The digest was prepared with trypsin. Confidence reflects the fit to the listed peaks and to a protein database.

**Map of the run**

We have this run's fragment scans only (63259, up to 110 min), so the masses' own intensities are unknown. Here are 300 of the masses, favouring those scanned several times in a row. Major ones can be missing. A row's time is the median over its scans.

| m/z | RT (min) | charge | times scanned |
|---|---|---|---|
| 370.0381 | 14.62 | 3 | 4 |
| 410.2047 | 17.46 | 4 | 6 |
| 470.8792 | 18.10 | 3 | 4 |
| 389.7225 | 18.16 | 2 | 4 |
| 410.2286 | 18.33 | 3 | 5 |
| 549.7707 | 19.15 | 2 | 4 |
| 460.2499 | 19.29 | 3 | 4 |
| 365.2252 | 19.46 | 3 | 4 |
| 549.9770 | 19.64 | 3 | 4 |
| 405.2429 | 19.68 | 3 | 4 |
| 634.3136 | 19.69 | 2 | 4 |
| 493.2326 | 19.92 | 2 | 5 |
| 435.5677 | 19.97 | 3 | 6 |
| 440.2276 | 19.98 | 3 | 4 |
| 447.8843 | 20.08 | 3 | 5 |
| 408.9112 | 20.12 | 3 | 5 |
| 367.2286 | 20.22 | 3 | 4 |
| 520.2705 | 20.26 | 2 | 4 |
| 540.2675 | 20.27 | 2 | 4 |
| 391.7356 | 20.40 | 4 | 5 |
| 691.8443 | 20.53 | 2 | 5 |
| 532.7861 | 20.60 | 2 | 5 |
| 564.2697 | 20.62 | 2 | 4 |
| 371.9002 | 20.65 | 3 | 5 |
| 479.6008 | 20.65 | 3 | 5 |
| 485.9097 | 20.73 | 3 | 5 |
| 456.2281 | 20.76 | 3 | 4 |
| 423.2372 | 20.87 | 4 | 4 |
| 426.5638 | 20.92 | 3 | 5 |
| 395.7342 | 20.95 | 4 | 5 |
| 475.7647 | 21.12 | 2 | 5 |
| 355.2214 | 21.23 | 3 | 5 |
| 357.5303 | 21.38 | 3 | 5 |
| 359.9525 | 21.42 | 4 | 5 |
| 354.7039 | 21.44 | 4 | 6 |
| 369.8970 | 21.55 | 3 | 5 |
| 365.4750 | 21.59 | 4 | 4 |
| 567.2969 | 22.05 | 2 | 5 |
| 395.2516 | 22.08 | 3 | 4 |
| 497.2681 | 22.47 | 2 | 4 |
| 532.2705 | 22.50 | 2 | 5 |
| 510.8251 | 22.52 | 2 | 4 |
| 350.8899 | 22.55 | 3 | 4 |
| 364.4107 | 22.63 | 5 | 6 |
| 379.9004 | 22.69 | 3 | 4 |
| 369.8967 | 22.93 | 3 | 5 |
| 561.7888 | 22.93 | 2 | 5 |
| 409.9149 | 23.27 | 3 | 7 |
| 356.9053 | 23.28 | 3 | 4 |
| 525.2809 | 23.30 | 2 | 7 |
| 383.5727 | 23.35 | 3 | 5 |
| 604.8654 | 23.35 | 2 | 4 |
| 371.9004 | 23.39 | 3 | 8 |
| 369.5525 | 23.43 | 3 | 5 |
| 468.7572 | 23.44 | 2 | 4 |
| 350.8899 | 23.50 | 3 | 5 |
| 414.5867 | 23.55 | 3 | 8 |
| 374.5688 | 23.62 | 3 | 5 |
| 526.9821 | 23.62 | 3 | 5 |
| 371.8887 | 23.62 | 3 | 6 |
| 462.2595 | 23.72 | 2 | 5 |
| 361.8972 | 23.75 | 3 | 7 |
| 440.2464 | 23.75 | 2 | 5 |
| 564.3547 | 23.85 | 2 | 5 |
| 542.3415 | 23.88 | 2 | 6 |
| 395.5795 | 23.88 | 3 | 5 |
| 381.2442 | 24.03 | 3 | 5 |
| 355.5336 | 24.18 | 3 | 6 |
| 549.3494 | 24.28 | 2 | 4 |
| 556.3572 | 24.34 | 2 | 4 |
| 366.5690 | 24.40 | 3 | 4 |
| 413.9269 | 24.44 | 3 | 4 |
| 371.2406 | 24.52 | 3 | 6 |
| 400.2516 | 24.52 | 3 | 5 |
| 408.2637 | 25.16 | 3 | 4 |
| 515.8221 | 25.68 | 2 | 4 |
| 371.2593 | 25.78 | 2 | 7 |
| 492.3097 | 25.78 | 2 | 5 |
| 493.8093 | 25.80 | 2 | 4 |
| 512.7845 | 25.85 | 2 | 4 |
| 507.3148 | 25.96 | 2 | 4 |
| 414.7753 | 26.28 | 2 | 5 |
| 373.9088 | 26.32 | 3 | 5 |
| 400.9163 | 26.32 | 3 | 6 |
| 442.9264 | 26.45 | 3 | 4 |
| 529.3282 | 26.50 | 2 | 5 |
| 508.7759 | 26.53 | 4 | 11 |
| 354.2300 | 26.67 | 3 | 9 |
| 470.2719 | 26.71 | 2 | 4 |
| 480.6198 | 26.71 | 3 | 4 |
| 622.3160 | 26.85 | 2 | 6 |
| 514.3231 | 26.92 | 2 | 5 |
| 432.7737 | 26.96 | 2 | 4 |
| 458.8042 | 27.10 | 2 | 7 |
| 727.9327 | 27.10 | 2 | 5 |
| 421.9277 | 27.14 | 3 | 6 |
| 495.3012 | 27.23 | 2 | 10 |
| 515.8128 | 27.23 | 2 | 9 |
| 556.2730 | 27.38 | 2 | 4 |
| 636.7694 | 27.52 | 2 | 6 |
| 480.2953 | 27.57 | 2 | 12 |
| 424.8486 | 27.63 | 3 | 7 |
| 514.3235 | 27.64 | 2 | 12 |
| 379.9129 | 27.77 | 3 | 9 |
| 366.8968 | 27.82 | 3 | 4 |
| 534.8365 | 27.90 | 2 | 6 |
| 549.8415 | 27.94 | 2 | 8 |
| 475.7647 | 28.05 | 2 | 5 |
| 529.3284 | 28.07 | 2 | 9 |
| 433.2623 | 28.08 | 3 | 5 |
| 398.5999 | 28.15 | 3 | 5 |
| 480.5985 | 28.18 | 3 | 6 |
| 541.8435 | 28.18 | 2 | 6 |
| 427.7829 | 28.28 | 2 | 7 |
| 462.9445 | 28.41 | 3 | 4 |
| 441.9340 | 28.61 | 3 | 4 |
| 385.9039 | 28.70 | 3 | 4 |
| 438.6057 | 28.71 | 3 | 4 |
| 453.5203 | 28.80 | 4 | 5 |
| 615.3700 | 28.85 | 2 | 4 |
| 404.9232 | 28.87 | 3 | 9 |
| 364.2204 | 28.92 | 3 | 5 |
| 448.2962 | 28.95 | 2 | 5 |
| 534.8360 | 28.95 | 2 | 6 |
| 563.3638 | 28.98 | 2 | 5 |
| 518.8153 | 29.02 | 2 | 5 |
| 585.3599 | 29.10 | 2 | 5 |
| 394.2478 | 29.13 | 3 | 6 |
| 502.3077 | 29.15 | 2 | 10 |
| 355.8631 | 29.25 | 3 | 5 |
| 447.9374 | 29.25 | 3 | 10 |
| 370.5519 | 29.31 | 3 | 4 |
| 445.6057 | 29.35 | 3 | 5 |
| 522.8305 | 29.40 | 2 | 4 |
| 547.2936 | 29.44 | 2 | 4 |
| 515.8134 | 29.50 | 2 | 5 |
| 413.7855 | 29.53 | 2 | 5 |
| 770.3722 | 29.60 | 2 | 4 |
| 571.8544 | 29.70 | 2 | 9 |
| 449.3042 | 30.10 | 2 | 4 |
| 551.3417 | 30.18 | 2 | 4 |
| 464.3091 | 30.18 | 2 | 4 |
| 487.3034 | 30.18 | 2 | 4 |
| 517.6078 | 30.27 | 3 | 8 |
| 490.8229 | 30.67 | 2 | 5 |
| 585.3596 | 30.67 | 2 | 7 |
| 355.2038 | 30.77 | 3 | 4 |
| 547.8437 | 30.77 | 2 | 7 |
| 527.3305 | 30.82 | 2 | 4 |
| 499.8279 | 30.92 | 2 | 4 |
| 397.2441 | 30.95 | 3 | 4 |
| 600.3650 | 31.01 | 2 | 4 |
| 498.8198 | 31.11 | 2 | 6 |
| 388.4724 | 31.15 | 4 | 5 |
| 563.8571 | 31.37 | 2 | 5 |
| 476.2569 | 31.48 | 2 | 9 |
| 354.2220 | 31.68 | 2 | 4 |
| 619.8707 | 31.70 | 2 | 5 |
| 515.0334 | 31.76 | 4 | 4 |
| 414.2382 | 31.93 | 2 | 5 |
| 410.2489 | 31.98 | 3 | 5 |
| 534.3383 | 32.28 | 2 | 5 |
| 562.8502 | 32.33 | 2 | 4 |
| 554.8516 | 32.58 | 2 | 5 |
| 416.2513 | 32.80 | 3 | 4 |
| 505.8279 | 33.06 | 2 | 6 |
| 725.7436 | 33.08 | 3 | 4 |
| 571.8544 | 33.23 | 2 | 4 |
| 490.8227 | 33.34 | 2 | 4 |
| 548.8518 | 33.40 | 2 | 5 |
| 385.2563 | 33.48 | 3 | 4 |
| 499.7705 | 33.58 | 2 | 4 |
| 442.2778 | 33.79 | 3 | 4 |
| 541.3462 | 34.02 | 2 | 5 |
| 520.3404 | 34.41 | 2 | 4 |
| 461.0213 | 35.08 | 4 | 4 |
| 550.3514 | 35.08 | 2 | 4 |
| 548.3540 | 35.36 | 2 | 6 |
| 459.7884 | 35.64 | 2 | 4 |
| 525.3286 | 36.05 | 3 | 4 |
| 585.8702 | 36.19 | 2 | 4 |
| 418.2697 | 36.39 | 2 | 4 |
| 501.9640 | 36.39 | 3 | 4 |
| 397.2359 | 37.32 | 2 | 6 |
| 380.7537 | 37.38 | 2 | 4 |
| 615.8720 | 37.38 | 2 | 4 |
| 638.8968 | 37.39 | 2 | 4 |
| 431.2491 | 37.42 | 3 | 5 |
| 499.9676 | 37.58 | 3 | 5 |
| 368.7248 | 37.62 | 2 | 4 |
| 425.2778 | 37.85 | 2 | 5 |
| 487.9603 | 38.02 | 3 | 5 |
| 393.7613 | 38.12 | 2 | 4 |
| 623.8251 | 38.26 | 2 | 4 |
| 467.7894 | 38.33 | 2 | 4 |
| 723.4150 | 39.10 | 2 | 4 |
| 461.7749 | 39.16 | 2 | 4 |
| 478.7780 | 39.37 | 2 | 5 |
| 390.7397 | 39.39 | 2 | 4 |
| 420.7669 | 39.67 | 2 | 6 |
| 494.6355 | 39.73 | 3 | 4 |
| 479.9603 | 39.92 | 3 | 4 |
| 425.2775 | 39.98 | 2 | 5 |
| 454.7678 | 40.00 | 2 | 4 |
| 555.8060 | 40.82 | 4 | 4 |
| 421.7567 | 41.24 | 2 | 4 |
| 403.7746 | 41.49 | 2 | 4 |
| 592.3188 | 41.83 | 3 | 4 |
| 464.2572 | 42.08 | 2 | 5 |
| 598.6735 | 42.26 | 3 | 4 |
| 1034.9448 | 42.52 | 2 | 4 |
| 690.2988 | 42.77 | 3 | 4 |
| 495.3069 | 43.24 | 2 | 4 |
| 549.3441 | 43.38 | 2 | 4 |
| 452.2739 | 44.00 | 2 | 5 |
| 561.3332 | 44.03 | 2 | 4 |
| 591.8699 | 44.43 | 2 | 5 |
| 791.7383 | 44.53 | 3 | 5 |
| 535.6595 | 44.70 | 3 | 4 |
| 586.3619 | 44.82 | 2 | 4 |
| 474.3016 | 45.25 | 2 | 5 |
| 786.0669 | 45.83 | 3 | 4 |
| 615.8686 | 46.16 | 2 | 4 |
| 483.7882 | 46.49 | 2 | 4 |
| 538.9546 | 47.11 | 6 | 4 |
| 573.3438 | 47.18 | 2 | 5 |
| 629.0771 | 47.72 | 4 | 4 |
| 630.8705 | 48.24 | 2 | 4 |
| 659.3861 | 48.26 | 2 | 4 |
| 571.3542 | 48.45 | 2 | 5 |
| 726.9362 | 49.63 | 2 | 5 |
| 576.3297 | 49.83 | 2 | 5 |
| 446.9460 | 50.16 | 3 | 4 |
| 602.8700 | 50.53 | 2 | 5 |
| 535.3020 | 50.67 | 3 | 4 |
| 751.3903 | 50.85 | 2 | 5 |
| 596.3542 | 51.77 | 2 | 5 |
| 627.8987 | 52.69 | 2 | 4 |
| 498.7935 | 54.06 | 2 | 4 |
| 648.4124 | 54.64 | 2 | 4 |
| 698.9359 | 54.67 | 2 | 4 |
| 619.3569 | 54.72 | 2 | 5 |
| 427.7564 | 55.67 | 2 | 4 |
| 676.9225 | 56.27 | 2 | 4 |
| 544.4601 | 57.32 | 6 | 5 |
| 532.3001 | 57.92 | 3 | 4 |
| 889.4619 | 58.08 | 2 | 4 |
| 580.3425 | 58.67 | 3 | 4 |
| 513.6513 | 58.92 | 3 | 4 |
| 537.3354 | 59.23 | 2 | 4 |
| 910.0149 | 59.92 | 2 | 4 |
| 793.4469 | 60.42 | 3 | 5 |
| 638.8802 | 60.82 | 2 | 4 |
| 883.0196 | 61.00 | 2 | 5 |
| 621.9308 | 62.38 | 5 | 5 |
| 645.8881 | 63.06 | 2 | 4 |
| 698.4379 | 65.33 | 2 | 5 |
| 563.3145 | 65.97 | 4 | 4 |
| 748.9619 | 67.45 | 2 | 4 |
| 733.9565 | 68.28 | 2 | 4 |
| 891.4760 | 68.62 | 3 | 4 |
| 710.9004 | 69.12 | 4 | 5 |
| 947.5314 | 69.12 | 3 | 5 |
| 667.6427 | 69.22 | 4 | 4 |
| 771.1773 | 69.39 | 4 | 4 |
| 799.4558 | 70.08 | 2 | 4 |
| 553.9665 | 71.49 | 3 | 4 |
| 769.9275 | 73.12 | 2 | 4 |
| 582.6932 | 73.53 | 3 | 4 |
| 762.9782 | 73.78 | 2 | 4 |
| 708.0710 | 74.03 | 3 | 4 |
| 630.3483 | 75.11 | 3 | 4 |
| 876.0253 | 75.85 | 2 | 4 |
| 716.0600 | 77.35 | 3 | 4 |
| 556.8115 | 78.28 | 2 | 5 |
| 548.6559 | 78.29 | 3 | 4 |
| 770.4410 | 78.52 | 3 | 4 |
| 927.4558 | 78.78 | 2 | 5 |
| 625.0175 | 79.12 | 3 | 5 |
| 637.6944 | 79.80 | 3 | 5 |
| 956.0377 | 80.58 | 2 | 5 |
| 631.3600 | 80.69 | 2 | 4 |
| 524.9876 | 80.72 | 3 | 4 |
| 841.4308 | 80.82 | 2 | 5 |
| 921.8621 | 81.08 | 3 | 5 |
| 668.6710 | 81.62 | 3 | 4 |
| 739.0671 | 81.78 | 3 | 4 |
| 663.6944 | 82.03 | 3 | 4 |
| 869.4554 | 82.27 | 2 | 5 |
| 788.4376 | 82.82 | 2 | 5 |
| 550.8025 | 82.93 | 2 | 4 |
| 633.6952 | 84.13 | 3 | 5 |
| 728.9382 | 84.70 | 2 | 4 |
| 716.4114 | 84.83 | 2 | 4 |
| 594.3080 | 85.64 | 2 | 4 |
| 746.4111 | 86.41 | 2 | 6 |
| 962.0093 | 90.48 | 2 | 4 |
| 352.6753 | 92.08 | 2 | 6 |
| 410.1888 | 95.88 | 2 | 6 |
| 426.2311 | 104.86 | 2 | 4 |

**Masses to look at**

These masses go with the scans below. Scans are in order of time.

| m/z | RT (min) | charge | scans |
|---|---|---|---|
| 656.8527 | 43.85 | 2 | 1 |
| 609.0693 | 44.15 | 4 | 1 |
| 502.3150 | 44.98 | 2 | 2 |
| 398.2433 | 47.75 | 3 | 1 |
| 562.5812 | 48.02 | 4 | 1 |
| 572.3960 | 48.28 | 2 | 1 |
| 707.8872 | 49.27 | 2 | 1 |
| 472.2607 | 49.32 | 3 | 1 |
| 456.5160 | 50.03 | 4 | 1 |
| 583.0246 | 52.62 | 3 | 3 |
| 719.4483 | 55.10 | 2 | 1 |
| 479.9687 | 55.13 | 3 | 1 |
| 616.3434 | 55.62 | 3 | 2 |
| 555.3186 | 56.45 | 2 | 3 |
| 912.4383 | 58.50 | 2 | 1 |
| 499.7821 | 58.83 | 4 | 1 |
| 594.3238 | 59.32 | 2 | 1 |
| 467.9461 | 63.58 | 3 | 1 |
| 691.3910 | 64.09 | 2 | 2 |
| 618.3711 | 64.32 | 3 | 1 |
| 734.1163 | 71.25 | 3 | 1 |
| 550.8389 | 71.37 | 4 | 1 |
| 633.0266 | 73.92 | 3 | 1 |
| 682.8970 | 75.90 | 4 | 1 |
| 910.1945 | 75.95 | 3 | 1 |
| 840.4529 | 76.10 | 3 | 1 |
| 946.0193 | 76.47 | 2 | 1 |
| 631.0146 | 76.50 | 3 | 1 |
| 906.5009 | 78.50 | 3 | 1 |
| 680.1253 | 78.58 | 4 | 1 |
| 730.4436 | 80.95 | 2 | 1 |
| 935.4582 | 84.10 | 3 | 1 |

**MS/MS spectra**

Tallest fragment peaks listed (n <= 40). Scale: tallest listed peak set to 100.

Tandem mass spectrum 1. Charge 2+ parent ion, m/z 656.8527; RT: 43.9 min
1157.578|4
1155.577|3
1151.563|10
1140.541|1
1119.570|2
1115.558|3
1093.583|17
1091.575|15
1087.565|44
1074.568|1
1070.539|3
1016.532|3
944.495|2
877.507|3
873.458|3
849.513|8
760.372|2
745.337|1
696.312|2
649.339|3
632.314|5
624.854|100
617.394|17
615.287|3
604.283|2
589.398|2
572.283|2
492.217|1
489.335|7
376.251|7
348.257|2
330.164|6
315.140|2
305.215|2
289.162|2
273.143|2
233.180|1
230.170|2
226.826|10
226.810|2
Best candidate: [+304.2071]-ALQPYM[+15.9949]GGR (fairly high, 90%)
What each peak is: 289.16: y3, 305.22: whole tag, 348.26: a1, 376.25: b1, 489.34: b2, 589.40: a3, 617.39: b3, 624.85: precursor-CH4SO^2, 632.31: y6-CH4SO, 696.31: y6, 760.37: y7-CH4SO, 849.51: a5, 873.46: y8-CH4SO, 877.51: b5

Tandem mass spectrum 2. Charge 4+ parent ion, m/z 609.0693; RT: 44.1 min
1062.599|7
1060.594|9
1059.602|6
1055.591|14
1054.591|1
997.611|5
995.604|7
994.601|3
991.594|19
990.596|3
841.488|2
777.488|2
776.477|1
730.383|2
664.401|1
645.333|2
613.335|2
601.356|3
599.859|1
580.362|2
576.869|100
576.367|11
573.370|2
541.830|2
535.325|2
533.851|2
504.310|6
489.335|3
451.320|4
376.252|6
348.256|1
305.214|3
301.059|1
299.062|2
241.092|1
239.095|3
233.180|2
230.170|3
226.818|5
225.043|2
Best candidate: [+304.2071]-AGAPFGPGANPM[+15.9949]HGRDQ[+0.9840]K[+304.2071] (medium, 75%)
What each peak is: 305.21: whole tag, 348.26: a1, 376.25: b1, 451.32: y1, 504.31: b3, 580.36: y2, 613.34: y8-CH4SO^2, 645.33: y8^2

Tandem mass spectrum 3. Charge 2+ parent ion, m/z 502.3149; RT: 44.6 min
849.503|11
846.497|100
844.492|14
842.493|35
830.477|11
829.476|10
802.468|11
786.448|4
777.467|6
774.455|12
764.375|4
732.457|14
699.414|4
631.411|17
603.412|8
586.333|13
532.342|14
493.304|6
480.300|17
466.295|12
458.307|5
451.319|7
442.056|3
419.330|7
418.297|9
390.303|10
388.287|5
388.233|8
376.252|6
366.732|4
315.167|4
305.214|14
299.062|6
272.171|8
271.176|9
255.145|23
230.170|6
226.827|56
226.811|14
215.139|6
Best candidate: [+304.2071]-IGGVTPR (fairly high, 90%)
What each peak is: 255.15: y2-NH3, 272.17: y2, 305.21: whole tag, 315.17: int GGVT, 390.30: a1, 418.30: b1, 493.30: precursor-H2O^2, 532.34: b3, 586.33: y6, 603.41: a4, 631.41: b4, 732.46: b5

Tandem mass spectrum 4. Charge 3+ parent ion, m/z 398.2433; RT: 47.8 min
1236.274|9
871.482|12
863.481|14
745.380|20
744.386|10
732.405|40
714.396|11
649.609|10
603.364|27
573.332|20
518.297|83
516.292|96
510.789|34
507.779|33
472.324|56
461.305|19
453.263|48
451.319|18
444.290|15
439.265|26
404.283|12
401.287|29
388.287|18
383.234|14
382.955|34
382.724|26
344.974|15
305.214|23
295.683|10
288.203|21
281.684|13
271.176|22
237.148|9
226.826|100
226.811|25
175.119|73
Best candidate: [+304.2071]-REMAILR (high, 99%)
What each peak is: 175.12: y1, 271.18: y2-NH3, 288.20: y2, 295.68: b2^2, 305.21: whole tag, 401.29: y3, 453.26: b5^2, 472.32: y4, 573.33: b2-NH3, 603.36: y5, 714.40: y6-H2O, 732.41: y6

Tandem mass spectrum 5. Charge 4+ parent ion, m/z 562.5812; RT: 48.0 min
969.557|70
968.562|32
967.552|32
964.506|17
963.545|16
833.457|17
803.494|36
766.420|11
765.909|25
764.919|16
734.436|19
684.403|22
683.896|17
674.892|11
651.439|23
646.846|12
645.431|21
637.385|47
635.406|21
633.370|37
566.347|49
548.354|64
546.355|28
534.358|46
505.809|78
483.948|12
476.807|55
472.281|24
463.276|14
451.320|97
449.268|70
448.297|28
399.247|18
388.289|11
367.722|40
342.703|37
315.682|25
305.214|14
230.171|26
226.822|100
Best candidate: [+304.2071]-TGK[+304.2071]GPSETTESLK[+304.2071] (high, 99%)
What each peak is: 305.21: whole tag, 448.30: b3^2, 451.32: y1, 476.81: b4^2, 633.37: b7^2, 651.44: y3, 674.89: b8-H2O^2, 683.90: b8^2, 684.40: b8^2 isotope, 833.46: b11-H2O^2

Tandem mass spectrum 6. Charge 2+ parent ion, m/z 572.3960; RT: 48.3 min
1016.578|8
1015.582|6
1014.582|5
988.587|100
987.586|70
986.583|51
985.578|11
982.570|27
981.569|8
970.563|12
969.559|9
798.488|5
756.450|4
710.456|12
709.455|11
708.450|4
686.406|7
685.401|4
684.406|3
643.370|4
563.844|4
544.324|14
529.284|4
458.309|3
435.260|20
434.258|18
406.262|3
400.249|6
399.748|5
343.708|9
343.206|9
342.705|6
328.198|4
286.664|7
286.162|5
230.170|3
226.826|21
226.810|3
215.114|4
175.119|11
Best candidate: no reliable match

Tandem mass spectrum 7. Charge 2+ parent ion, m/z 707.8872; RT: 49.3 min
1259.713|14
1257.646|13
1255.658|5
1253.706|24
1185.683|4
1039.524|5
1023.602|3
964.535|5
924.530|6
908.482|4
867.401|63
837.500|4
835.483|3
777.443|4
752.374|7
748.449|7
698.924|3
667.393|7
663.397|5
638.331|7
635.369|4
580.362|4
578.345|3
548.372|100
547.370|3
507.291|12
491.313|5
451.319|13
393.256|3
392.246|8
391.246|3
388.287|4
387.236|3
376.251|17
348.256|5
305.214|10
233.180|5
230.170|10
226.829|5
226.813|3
Best candidate: [+304.2071]-AMMNDPK[+304.2071] (high, 99%)
What each peak is: 305.21: whole tag, 348.26: a1, 376.25: b1, 451.32: y1, 507.29: b2, 548.37: y2, 638.33: b3, 663.40: y3, 752.37: b4, 777.44: y4, 867.40: b5, 908.48: y5, 1039.52: y6
Probably mixed in: [+304.2071]-SVSGLSEK[+304.2071] (2+), giving 491.31: b2, 578.35: b3, 580.36: y2, 635.37: b4, 667.39: y3, 748.45: b5, 835.48: b6, 837.50: y5, 924.53: y6, 1023.60: y7

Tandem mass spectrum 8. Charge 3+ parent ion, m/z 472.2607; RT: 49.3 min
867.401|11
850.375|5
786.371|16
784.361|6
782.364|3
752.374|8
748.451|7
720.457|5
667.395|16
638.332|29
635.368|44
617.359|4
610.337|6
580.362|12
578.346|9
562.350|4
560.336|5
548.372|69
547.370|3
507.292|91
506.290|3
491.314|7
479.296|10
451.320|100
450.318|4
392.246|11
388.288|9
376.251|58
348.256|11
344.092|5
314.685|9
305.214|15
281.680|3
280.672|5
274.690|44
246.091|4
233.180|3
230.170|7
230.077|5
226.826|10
Same neutral mass as scan 7, at another charge and at about the same time. Shared peaks include scan 7's b1, b2, b3, b4, b5, y1 and y2.
Best candidate: [+304.2071]-AMMNDPK[+304.2071] (high, 99%)
What each peak is: 230.08: int ND, 246.09: int MN, 274.69: y2^2, 305.21: whole tag, 348.26: a1, 376.25: b1, 451.32: y1, 479.30: a2, 507.29: b2, 548.37: y2, 610.34: a3, 638.33: b3, 752.37: b4, 850.38: b5-NH3, 867.40: b5
Probably mixed in: [+304.2071]-SVSGLSEK[+304.2071] (3+), giving 491.31: b2, 578.35: b3, 580.36: y2, 635.37: b4, 667.40: y3, 748.45: b5

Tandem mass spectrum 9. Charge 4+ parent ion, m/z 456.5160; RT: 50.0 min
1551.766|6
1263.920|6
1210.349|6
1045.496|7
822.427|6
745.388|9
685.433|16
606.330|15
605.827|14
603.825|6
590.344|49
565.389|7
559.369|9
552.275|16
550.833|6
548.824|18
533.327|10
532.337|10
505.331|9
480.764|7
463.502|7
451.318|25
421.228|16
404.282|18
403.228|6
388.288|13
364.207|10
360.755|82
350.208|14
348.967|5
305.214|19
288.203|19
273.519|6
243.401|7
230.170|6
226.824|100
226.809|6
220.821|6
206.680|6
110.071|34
Best candidate: [+304.2071]-VEGHNFDIRK[+304.2071] (high, 99%)
What each peak is: 110.07: imm H, 305.21: whole tag, 360.76: y3^2, 364.21: b4^2, 404.28: b1, 421.23: b5^2, 451.32: y1, 505.33: a2, 533.33: b2, 548.82: y6^2, 552.28: b7^2, 590.34: b3

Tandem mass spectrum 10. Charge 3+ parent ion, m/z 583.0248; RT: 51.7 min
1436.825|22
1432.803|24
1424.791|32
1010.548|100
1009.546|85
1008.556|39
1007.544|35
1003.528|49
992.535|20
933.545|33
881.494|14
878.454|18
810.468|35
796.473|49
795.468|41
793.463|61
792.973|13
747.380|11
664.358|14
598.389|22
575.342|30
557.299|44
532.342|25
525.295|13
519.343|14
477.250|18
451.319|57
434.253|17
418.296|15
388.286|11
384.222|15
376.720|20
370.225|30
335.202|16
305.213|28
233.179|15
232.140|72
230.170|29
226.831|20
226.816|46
Best candidate: [+304.2071]-EK[+304.2071]APDFK[+304.2071] (fairly high, 90%)
What each peak is: 305.21: whole tag, 434.25: b1, 451.32: y1, 575.34: b5^2, 598.39: y2, 810.47: y4, 881.49: y5

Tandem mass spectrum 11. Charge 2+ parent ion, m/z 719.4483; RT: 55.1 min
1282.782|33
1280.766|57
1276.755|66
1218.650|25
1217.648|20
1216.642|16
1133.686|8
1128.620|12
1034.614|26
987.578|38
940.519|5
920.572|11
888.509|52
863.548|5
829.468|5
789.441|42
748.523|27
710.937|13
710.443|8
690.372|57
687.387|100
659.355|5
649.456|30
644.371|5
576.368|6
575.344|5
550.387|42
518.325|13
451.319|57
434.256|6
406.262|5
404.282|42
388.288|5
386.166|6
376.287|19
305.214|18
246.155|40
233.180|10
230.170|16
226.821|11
Best candidate: [+304.2071]-VNGDVVVK[+304.2071] (high, 99%)
What each peak is: 305.21: whole tag, 376.29: a1, 386.17: int NGDV, 404.28: b1, 451.32: y1, 518.33: b2, 550.39: y2, 575.34: b3, 649.46: y3, 690.37: b4, 710.44: precursor-H2O^2, 710.94: precursor-NH3^2, 748.52: y4, 789.44: b5, 863.55: y5, 888.51: b6, 920.57: y6, 987.58: b7, 1034.61: y7

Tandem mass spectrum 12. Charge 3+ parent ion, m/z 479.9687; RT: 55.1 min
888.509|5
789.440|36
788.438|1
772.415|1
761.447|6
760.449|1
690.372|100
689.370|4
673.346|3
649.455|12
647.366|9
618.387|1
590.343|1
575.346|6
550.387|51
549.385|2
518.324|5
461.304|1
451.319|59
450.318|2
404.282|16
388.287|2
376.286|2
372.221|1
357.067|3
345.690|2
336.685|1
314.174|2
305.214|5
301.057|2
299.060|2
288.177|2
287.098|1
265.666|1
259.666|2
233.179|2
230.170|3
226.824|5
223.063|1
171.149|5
The same neutral mass as scan 11, in a different charge state and at about the same time. Recurring here: that scan's b2, b3, b4, b5, b6, y1, y2 and y3.
Best candidate: [+304.2071]-VNGDVVVK[+304.2071] (high, 99%)
What each peak is: 287.10: int NGD, 305.21: whole tag, 376.29: a1, 404.28: b1, 451.32: y1, 518.32: b2, 550.39: y2, 575.35: b3, 649.46: y3, 673.35: b4-NH3, 690.37: b4, 761.45: a5, 772.42: b5-NH3, 789.44: b5, 888.51: b6

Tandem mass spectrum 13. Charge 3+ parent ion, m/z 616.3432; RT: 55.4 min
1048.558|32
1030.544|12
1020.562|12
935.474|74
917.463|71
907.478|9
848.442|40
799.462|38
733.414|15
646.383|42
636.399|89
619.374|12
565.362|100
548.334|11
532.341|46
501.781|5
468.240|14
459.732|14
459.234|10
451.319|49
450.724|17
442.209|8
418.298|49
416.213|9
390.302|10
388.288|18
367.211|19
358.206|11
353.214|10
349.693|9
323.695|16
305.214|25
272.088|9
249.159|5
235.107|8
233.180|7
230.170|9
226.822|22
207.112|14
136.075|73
Best candidate: [+304.2071]-INNSDSLYANK[+304.2071] (high, 99%)
What each peak is: 136.08: imm Y, 207.11: int YA-CO, 235.11: int YA, 305.21: whole tag, 390.30: a1, 418.30: b1, 451.32: y1, 532.34: b2, 548.33: y2-NH3, 565.36: y2, 619.37: y3-NH3, 636.40: y3, 646.38: b3, 733.41: b4, 799.46: y4, 848.44: b5, 907.48: a6, 917.46: b6-H2O, 935.47: b6, 1020.56: a7, 1030.54: b7-H2O, 1048.56: b7

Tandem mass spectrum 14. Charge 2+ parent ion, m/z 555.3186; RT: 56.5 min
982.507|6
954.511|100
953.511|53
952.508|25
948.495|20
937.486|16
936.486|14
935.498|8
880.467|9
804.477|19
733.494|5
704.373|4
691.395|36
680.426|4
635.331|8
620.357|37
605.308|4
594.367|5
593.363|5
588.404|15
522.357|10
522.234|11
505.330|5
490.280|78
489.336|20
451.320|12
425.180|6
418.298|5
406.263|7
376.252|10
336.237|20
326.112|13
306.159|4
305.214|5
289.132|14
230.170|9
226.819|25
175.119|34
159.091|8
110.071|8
Best candidate: [+304.2071]-TVDALMR (high, 99%)
What each peak is: 175.12: y1, 289.13: y2-NH3, 305.21: whole tag, 306.16: y2, 406.26: b1, 490.28: y4, 505.33: b2, 605.31: y5, 620.36: b3, 691.40: b4, 704.37: y6, 804.48: b5

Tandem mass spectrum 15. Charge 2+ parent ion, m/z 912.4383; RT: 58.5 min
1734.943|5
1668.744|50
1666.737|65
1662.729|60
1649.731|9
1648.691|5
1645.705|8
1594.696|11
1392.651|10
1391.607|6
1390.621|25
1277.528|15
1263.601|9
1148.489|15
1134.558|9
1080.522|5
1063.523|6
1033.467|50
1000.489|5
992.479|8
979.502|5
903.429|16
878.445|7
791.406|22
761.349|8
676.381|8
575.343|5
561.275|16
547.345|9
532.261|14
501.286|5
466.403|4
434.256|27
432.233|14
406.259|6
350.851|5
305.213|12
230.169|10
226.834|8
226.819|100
Best candidate: [+304.2071]-ELEDSNAAEEWAR (high, 99%)
What each peak is: 305.21: whole tag, 406.26: a1, 432.23: y3, 434.26: b1, 547.35: b2, 561.28: y4, 676.38: b3, 761.35: y6, 791.41: b4, 878.45: b5, 903.43: precursor-H2O^2, 992.48: b6, 1033.47: y9, 1063.52: b7, 1134.56: b8, 1148.49: y10, 1263.60: b9, 1277.53: y11, 1390.62: y12, 1392.65: b10, 1649.73: b12

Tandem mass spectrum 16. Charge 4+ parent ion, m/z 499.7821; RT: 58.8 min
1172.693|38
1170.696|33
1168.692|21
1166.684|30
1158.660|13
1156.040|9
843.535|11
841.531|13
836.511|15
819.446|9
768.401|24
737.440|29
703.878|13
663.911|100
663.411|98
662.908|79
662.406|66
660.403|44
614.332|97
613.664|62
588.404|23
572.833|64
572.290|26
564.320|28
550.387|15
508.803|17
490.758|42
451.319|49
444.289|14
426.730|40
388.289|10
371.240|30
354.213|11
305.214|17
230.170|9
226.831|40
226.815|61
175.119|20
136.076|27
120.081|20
Best candidate: [+304.2071]-REFDQYVNLRPVR (high, 99%)
What each peak is: 120.08: imm F, 136.08: imm Y, 175.12: y1, 305.21: whole tag, 354.21: y3-NH3, 371.24: y3, 426.73: b4^2, 490.76: b5^2, 508.80: y8^2, 564.32: y9-NH3^2, 572.29: b6^2, 572.83: y9^2, 703.88: y11^2, 768.40: y12^2, 836.51: y7-NH3

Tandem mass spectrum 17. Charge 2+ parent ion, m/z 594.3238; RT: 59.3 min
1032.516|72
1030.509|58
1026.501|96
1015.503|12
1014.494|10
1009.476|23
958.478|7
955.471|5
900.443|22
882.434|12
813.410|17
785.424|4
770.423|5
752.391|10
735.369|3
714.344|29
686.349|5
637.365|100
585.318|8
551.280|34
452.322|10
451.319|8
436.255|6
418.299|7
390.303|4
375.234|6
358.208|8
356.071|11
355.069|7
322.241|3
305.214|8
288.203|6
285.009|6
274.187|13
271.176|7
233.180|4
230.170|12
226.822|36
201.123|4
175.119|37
Best candidate: [+304.2071]-MDYVSIR (high, 99%)
What each peak is: 175.12: y1, 201.12: int SI, 271.18: y2-NH3, 288.20: y2, 305.21: whole tag, 358.21: y3-NH3, 375.23: y3, 436.26: b1, 551.28: b2, 585.32: precursor-H2O^2, 637.37: y5, 686.35: a3, 714.34: b3, 735.37: y6-NH3, 752.39: y6, 813.41: b4, 882.43: b5-H2O, 900.44: b5

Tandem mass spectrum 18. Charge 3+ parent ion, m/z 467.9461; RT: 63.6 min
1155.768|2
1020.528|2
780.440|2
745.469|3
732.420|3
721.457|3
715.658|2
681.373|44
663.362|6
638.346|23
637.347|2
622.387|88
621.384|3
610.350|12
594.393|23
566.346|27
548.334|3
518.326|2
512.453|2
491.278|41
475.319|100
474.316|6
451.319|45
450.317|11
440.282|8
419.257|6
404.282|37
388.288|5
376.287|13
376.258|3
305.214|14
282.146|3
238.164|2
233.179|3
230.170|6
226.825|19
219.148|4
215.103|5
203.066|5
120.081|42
Best candidate: [+304.2071]-VAFVDDK[+304.2071] (high, 99%)
What each peak is: 120.08: imm F, 215.10: int VD, 305.21: whole tag, 376.29: a1, 404.28: b1, 451.32: y1, 475.32: b2, 548.33: y2-H2O, 566.35: y2, 594.39: a3, 622.39: b3, 663.36: y3-H2O, 681.37: y3, 721.46: b4, 780.44: y4

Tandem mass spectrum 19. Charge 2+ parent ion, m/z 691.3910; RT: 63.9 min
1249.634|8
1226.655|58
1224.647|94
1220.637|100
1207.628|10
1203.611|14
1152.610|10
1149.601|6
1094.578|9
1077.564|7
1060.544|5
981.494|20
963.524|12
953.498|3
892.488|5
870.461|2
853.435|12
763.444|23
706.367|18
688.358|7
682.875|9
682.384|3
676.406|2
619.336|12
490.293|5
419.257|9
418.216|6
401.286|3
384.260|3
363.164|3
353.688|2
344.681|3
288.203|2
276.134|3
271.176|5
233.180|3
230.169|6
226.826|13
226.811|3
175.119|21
Best candidate: [+304.2071]-NAYELQALR (very low, 30%); alternatively [+304.2071]-NAEYLQALR (very low, 25%)
What each peak is for the leading candidate: 175.12: y1, 271.18: y2-NH3, 288.20: y2, 419.26: b1, 490.29: b2, 682.38: precursor-H2O^2, 682.88: precursor-NH3^2, 892.49: y7, 963.52: y8, 1094.58: b7

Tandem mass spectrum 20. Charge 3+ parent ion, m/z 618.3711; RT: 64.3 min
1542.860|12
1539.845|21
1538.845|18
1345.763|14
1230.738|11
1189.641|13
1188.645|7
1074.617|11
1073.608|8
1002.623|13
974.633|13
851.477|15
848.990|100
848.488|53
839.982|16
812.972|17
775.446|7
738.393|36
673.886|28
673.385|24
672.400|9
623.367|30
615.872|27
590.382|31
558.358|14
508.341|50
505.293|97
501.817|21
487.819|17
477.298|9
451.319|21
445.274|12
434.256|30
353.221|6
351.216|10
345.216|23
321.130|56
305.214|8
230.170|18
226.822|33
Best candidate: [+304.2071]-LRDVTIIDDGK[+304.2071] (high, 99%)
What each peak is: 305.21: whole tag, 345.22: b3^2, 445.27: b5^2, 451.32: y1, 501.82: b6^2, 508.34: y2, 558.36: b7^2, 615.87: b8^2, 623.37: y3, 672.40: b3-NH3, 673.39: b9^2, 673.89: b9^2 isotope, 738.39: y4, 851.48: y5, 974.63: a6, 1002.62: b6, 1230.74: b8, 1345.76: b9

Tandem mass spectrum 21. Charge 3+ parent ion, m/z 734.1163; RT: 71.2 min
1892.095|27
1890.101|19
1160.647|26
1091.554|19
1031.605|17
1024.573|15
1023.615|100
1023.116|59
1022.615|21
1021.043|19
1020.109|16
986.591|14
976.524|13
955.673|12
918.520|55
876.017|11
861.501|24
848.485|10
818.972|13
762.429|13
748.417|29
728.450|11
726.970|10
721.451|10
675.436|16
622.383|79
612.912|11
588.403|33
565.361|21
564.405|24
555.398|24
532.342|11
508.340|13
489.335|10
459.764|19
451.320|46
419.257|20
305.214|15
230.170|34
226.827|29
Best candidate: [+304.2071]-NITDIDDK[+304.2071]IIK[+304.2071] (high, 99%)
What each peak is: 305.21: whole tag, 419.26: b1, 451.32: y1, 532.34: b2, 555.40: y4^2, 564.41: y2, 612.91: y5^2, 726.97: y7^2, 748.42: b4, 762.43: b8^2, 818.97: b9^2, 861.50: b5, 976.52: b6, 1091.55: b7

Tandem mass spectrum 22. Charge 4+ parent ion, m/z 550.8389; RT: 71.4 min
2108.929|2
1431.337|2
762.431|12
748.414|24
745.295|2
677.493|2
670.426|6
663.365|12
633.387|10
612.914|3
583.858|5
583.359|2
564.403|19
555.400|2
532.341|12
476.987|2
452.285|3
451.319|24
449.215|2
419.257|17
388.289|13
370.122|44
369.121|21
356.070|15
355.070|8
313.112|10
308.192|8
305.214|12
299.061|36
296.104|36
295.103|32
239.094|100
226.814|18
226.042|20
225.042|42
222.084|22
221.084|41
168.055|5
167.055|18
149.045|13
Same neutral mass as scan 21, at another charge and at about the same time. Recurring here: that scan's b1, b2, b4, b8^2, y1, y2, y4^2 and y5^2.
Best candidate: [+304.2071]-NITDIDDK[+304.2071]IIK[+304.2071] (high, 99%)
What each peak is: 305.21: whole tag, 419.26: b1, 451.32: y1, 532.34: b2, 555.40: y4^2, 564.40: y2, 612.91: y5^2, 633.39: b3, 670.43: y6^2, 677.49: y3, 748.41: b4, 762.43: b8^2

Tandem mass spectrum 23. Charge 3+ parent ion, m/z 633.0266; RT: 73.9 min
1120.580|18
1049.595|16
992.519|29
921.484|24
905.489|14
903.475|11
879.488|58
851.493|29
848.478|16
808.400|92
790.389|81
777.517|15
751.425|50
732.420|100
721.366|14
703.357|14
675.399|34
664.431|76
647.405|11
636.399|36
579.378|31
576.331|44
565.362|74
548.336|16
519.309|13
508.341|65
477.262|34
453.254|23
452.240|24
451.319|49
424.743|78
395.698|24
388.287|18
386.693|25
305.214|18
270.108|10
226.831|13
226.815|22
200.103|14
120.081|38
Best candidate: [+304.2071]-GDVVGFLGPN[+0.9840]GAGK[+304.2071] (high, 99%)
What each peak is: 120.08: imm F, 270.11: int GPN[+0.9840], 305.21: whole tag, 424.74: y6^2, 451.32: y1, 453.25: y7^2, 477.26: b2, 508.34: y2, 548.34: a3, 576.33: b3, 579.38: y3, 636.40: y4, 647.41: a4, 675.40: b4, 732.42: b5, 751.43: y5, 848.48: y6, 851.49: a6, 879.49: b6, 1049.60: b8

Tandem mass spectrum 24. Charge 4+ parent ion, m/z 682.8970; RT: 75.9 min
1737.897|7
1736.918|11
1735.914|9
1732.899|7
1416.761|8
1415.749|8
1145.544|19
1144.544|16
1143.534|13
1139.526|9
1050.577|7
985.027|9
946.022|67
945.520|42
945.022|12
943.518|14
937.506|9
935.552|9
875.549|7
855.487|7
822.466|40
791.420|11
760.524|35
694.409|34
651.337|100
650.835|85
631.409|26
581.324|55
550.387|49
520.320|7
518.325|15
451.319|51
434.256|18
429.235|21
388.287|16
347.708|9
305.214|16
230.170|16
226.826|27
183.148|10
Best candidate: [+304.2071]-EFLQLDQDQK[+304.2071]DPIVK[+304.2071] (high, 99%)
What each peak is: 305.21: whole tag, 434.26: b1, 451.32: y1, 550.39: y2, 581.32: b2, 694.41: b3, 760.52: y4, 791.42: int DQK[+304.2071]D, 822.47: b4, 875.55: y5, 935.55: b5, 985.03: b11^2, 1050.58: b6

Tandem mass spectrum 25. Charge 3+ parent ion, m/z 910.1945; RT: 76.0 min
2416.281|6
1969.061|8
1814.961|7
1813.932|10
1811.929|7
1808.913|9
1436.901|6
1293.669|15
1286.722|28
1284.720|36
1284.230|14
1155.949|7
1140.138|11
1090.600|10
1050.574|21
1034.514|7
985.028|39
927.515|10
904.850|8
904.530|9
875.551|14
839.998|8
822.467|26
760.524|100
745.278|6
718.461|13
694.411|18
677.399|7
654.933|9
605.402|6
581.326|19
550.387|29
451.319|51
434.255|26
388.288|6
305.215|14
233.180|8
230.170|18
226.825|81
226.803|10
The same neutral mass as scan 24, at another charge and at about the same time. Recurring here: that scan's b3, b4, b6, b11^2, y1, y2, y4 and y5.
Best candidate: [+304.2071]-EFLQLDQDQK[+304.2071]DPIVK[+304.2071] (high, 99%)
What each peak is: 305.22: whole tag, 434.26: b1, 451.32: y1, 550.39: y2, 581.33: b2, 694.41: b3, 718.46: y7^2, 760.52: y4, 822.47: b4, 840.00: y9^2, 875.55: y5, 904.53: precursor-NH3^3, 927.52: b10^2, 985.03: b11^2, 1050.57: b6, 1293.67: b8, 1969.06: b11

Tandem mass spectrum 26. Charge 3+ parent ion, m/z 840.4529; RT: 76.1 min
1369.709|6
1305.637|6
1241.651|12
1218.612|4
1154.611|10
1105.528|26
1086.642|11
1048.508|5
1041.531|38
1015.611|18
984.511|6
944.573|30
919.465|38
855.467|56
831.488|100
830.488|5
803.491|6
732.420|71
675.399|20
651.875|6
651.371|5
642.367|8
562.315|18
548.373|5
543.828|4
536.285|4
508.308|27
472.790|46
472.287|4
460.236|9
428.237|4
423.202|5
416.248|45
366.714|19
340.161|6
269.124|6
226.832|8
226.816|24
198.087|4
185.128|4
Best candidate: [+304.2071]-GEAIGVIAAQSIGEPGTQLTM[+15.9949]R (high, 99%)
What each peak is: 185.13: int AI, 423.20: y3, 428.24: y8-CH4SO^2, 460.24: y8^2, 472.29: y4-CH4SO, 536.29: y4, 562.32: b3, 675.40: b4, 732.42: b5, 803.49: a6, 831.49: b6, 855.47: y8-CH4SO, 919.47: y8, 944.57: b7, 984.51: y9-CH4SO, 1015.61: b8, 1041.53: y10-CH4SO, 1048.51: y9, 1086.64: b9, 1105.53: y10, 1154.61: y11-CH4SO, 1218.61: y11, 1241.65: y12-CH4SO, 1305.64: y12, 1369.71: y13-CH4SO

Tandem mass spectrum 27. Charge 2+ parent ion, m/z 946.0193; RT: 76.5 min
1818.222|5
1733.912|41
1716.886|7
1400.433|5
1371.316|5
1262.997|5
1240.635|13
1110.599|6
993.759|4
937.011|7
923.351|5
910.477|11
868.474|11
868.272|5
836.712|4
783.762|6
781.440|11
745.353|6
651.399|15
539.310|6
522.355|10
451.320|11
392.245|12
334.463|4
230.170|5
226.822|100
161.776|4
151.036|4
Best candidate: [+304.2071]-SFLESLGSDQ[+0.9840]AK[+304.2071] (high, 99%)
What each peak is: 392.25: b1, 451.32: y1, 522.36: y2, 539.31: b2, 651.40: y3, 781.44: b4, 868.47: b5, 910.48: y6, 937.01: precursor-H2O^2, 1110.60: y8, 1240.64: b9

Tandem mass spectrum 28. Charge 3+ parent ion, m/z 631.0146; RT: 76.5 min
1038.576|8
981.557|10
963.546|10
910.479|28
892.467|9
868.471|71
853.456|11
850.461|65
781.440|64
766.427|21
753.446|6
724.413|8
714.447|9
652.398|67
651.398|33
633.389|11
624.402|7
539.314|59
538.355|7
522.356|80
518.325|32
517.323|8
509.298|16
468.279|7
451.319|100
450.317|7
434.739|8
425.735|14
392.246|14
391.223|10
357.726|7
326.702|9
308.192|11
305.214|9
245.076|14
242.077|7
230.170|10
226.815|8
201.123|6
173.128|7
The same neutral mass as scan 27, at another charge and at about the same time. Recurring here: that scan's b1, b2, b4, b5, y1, y2, y3 and y6.
Best candidate: [+304.2071]-SFLESLGSDQ[+0.9840]AK[+304.2071] (high, 99%)
What each peak is: 173.13: int SL-CO, 201.12: int SL, 245.08: int DQ[+0.9840], 305.21: whole tag, 392.25: b1, 451.32: y1, 522.36: y2, 539.31: b2, 624.40: a3, 633.39: y3-H2O, 651.40: y3, 652.40: b3, 753.45: a4, 766.43: y4, 781.44: b4, 850.46: b5-H2O, 853.46: y5, 868.47: b5, 892.47: y6-H2O, 910.48: y6, 963.55: b6-H2O, 981.56: b6, 1038.58: b7

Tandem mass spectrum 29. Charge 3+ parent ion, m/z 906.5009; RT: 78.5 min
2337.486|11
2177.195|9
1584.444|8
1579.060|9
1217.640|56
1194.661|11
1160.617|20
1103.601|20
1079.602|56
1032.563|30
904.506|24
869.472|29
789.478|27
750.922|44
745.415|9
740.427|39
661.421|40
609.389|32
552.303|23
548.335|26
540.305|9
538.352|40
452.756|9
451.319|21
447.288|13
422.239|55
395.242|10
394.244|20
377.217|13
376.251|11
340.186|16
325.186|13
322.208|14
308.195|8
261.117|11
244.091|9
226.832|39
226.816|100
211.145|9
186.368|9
Best candidate: [+304.2071]-AATLQDQAGGPPLNPIEMASK[+304.2071] (high, 99%)
What each peak is: 211.15: int PL, 244.09: int QD, 308.20: int PPL, 325.19: int PLN, 340.19: int PIE, 376.25: b1, 422.24: int PPLN, 447.29: b2, 451.32: y1, 538.35: y2, 540.31: y7^2, 548.34: b3, 609.39: y3, 661.42: b4, 740.43: y4, 750.92: y11^2, 789.48: b5, 869.47: y5, 904.51: b6, 1032.56: b7, 1079.60: y7, 1103.60: b8, 1160.62: b9, 1217.64: b10

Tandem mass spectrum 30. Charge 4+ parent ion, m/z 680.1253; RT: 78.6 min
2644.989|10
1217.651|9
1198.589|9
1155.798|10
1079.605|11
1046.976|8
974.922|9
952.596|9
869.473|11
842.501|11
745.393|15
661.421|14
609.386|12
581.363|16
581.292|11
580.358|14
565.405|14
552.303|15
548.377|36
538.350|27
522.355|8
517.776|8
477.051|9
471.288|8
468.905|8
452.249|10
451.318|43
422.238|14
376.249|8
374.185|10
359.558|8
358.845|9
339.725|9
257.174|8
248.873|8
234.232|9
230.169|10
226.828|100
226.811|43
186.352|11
Same neutral mass as scan 29, at another charge and at about the same time. The peaks in common include that scan's b1, b4, b10, y1, y2, y3, y5 and y7.
Best candidate: [+304.2071]-AATLQDQAGGPPLNPIEMASK[+304.2071] (fairly high, 90%)
What each peak is: 376.25: b1, 422.24: int PPLN, 451.32: y1, 538.35: y2, 609.39: y3, 661.42: b4, 869.47: y5, 1079.61: y7, 1217.65: b10

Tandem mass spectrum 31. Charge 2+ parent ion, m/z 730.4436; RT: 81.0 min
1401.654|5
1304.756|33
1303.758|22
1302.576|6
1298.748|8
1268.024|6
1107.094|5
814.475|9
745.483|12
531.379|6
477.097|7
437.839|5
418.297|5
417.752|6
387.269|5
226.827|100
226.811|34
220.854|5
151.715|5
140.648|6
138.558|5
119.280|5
Best candidate: unassigned

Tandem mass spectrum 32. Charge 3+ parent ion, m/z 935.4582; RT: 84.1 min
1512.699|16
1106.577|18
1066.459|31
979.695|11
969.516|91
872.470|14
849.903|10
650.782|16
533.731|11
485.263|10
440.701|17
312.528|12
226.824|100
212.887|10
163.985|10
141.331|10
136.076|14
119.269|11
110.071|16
Best candidate: [+304.2071]-SGDNDSADYALVWHPPVEMLAGR (low, 60%)
What each peak is: 110.07: imm H, 136.08: imm Y, 485.26: y9^2, 872.47: y8, 969.52: y9, 1066.46: b8, 1106.58: y10, 1512.70: b12

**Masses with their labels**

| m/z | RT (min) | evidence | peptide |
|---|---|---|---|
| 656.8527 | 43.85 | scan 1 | [+304.2071]-ALQPYM[+15.9949]GGR |
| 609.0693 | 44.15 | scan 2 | [+304.2071]-AGAPFGPGANPM[+15.9949]HGRDQ[+0.9840]K[+304.2071] (uncertain) |
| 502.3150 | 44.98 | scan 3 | [+304.2071]-IGGVTPR |
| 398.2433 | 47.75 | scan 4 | [+304.2071]-REMAILR |
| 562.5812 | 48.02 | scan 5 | [+304.2071]-TGK[+304.2071]GPSETTESLK[+304.2071] |
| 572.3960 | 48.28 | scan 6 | not assigned |
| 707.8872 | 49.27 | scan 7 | [+304.2071]-AMMNDPK[+304.2071] |
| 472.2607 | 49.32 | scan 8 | [+304.2071]-AMMNDPK[+304.2071] |
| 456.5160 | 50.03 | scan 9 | [+304.2071]-VEGHNFDIRK[+304.2071] |
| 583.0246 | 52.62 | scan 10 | [+304.2071]-EK[+304.2071]APDFK[+304.2071] |
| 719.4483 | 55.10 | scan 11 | [+304.2071]-VNGDVVVK[+304.2071] |
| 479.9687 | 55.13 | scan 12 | [+304.2071]-VNGDVVVK[+304.2071] |
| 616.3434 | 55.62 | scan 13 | [+304.2071]-INNSDSLYANK[+304.2071] |
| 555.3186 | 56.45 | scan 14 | [+304.2071]-TVDALMR |
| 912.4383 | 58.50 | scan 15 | [+304.2071]-ELEDSNAAEEWAR |
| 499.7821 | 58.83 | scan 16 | [+304.2071]-REFDQYVNLRPVR |
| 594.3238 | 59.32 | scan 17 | [+304.2071]-MDYVSIR |
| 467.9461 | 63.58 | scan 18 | [+304.2071]-VAFVDDK[+304.2071] |
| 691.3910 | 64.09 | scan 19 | [+304.2071]-NAYELQALR (only a guess) |
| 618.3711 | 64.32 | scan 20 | [+304.2071]-LRDVTIIDDGK[+304.2071] |
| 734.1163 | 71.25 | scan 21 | [+304.2071]-NITDIDDK[+304.2071]IIK[+304.2071] |
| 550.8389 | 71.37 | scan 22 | [+304.2071]-NITDIDDK[+304.2071]IIK[+304.2071] |
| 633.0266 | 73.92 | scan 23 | [+304.2071]-GDVVGFLGPN[+0.9840]GAGK[+304.2071] |
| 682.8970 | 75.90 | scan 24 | [+304.2071]-EFLQLDQDQK[+304.2071]DPIVK[+304.2071] |
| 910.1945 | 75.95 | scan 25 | [+304.2071]-EFLQLDQDQK[+304.2071]DPIVK[+304.2071] |
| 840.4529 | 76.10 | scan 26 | [+304.2071]-GEAIGVIAAQSIGEPGTQLTM[+15.9949]R |
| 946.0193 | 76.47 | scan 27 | [+304.2071]-SFLESLGSDQ[+0.9840]AK[+304.2071] |
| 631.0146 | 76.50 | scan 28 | [+304.2071]-SFLESLGSDQ[+0.9840]AK[+304.2071] |
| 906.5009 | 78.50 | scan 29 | [+304.2071]-AATLQDQAGGPPLNPIEMASK[+304.2071] |
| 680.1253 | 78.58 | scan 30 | [+304.2071]-AATLQDQAGGPPLNPIEMASK[+304.2071] |
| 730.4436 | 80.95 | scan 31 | not assigned |
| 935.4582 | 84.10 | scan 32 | [+304.2071]-SGDNDSADYALVWHPPVEMLAGR (uncertain) |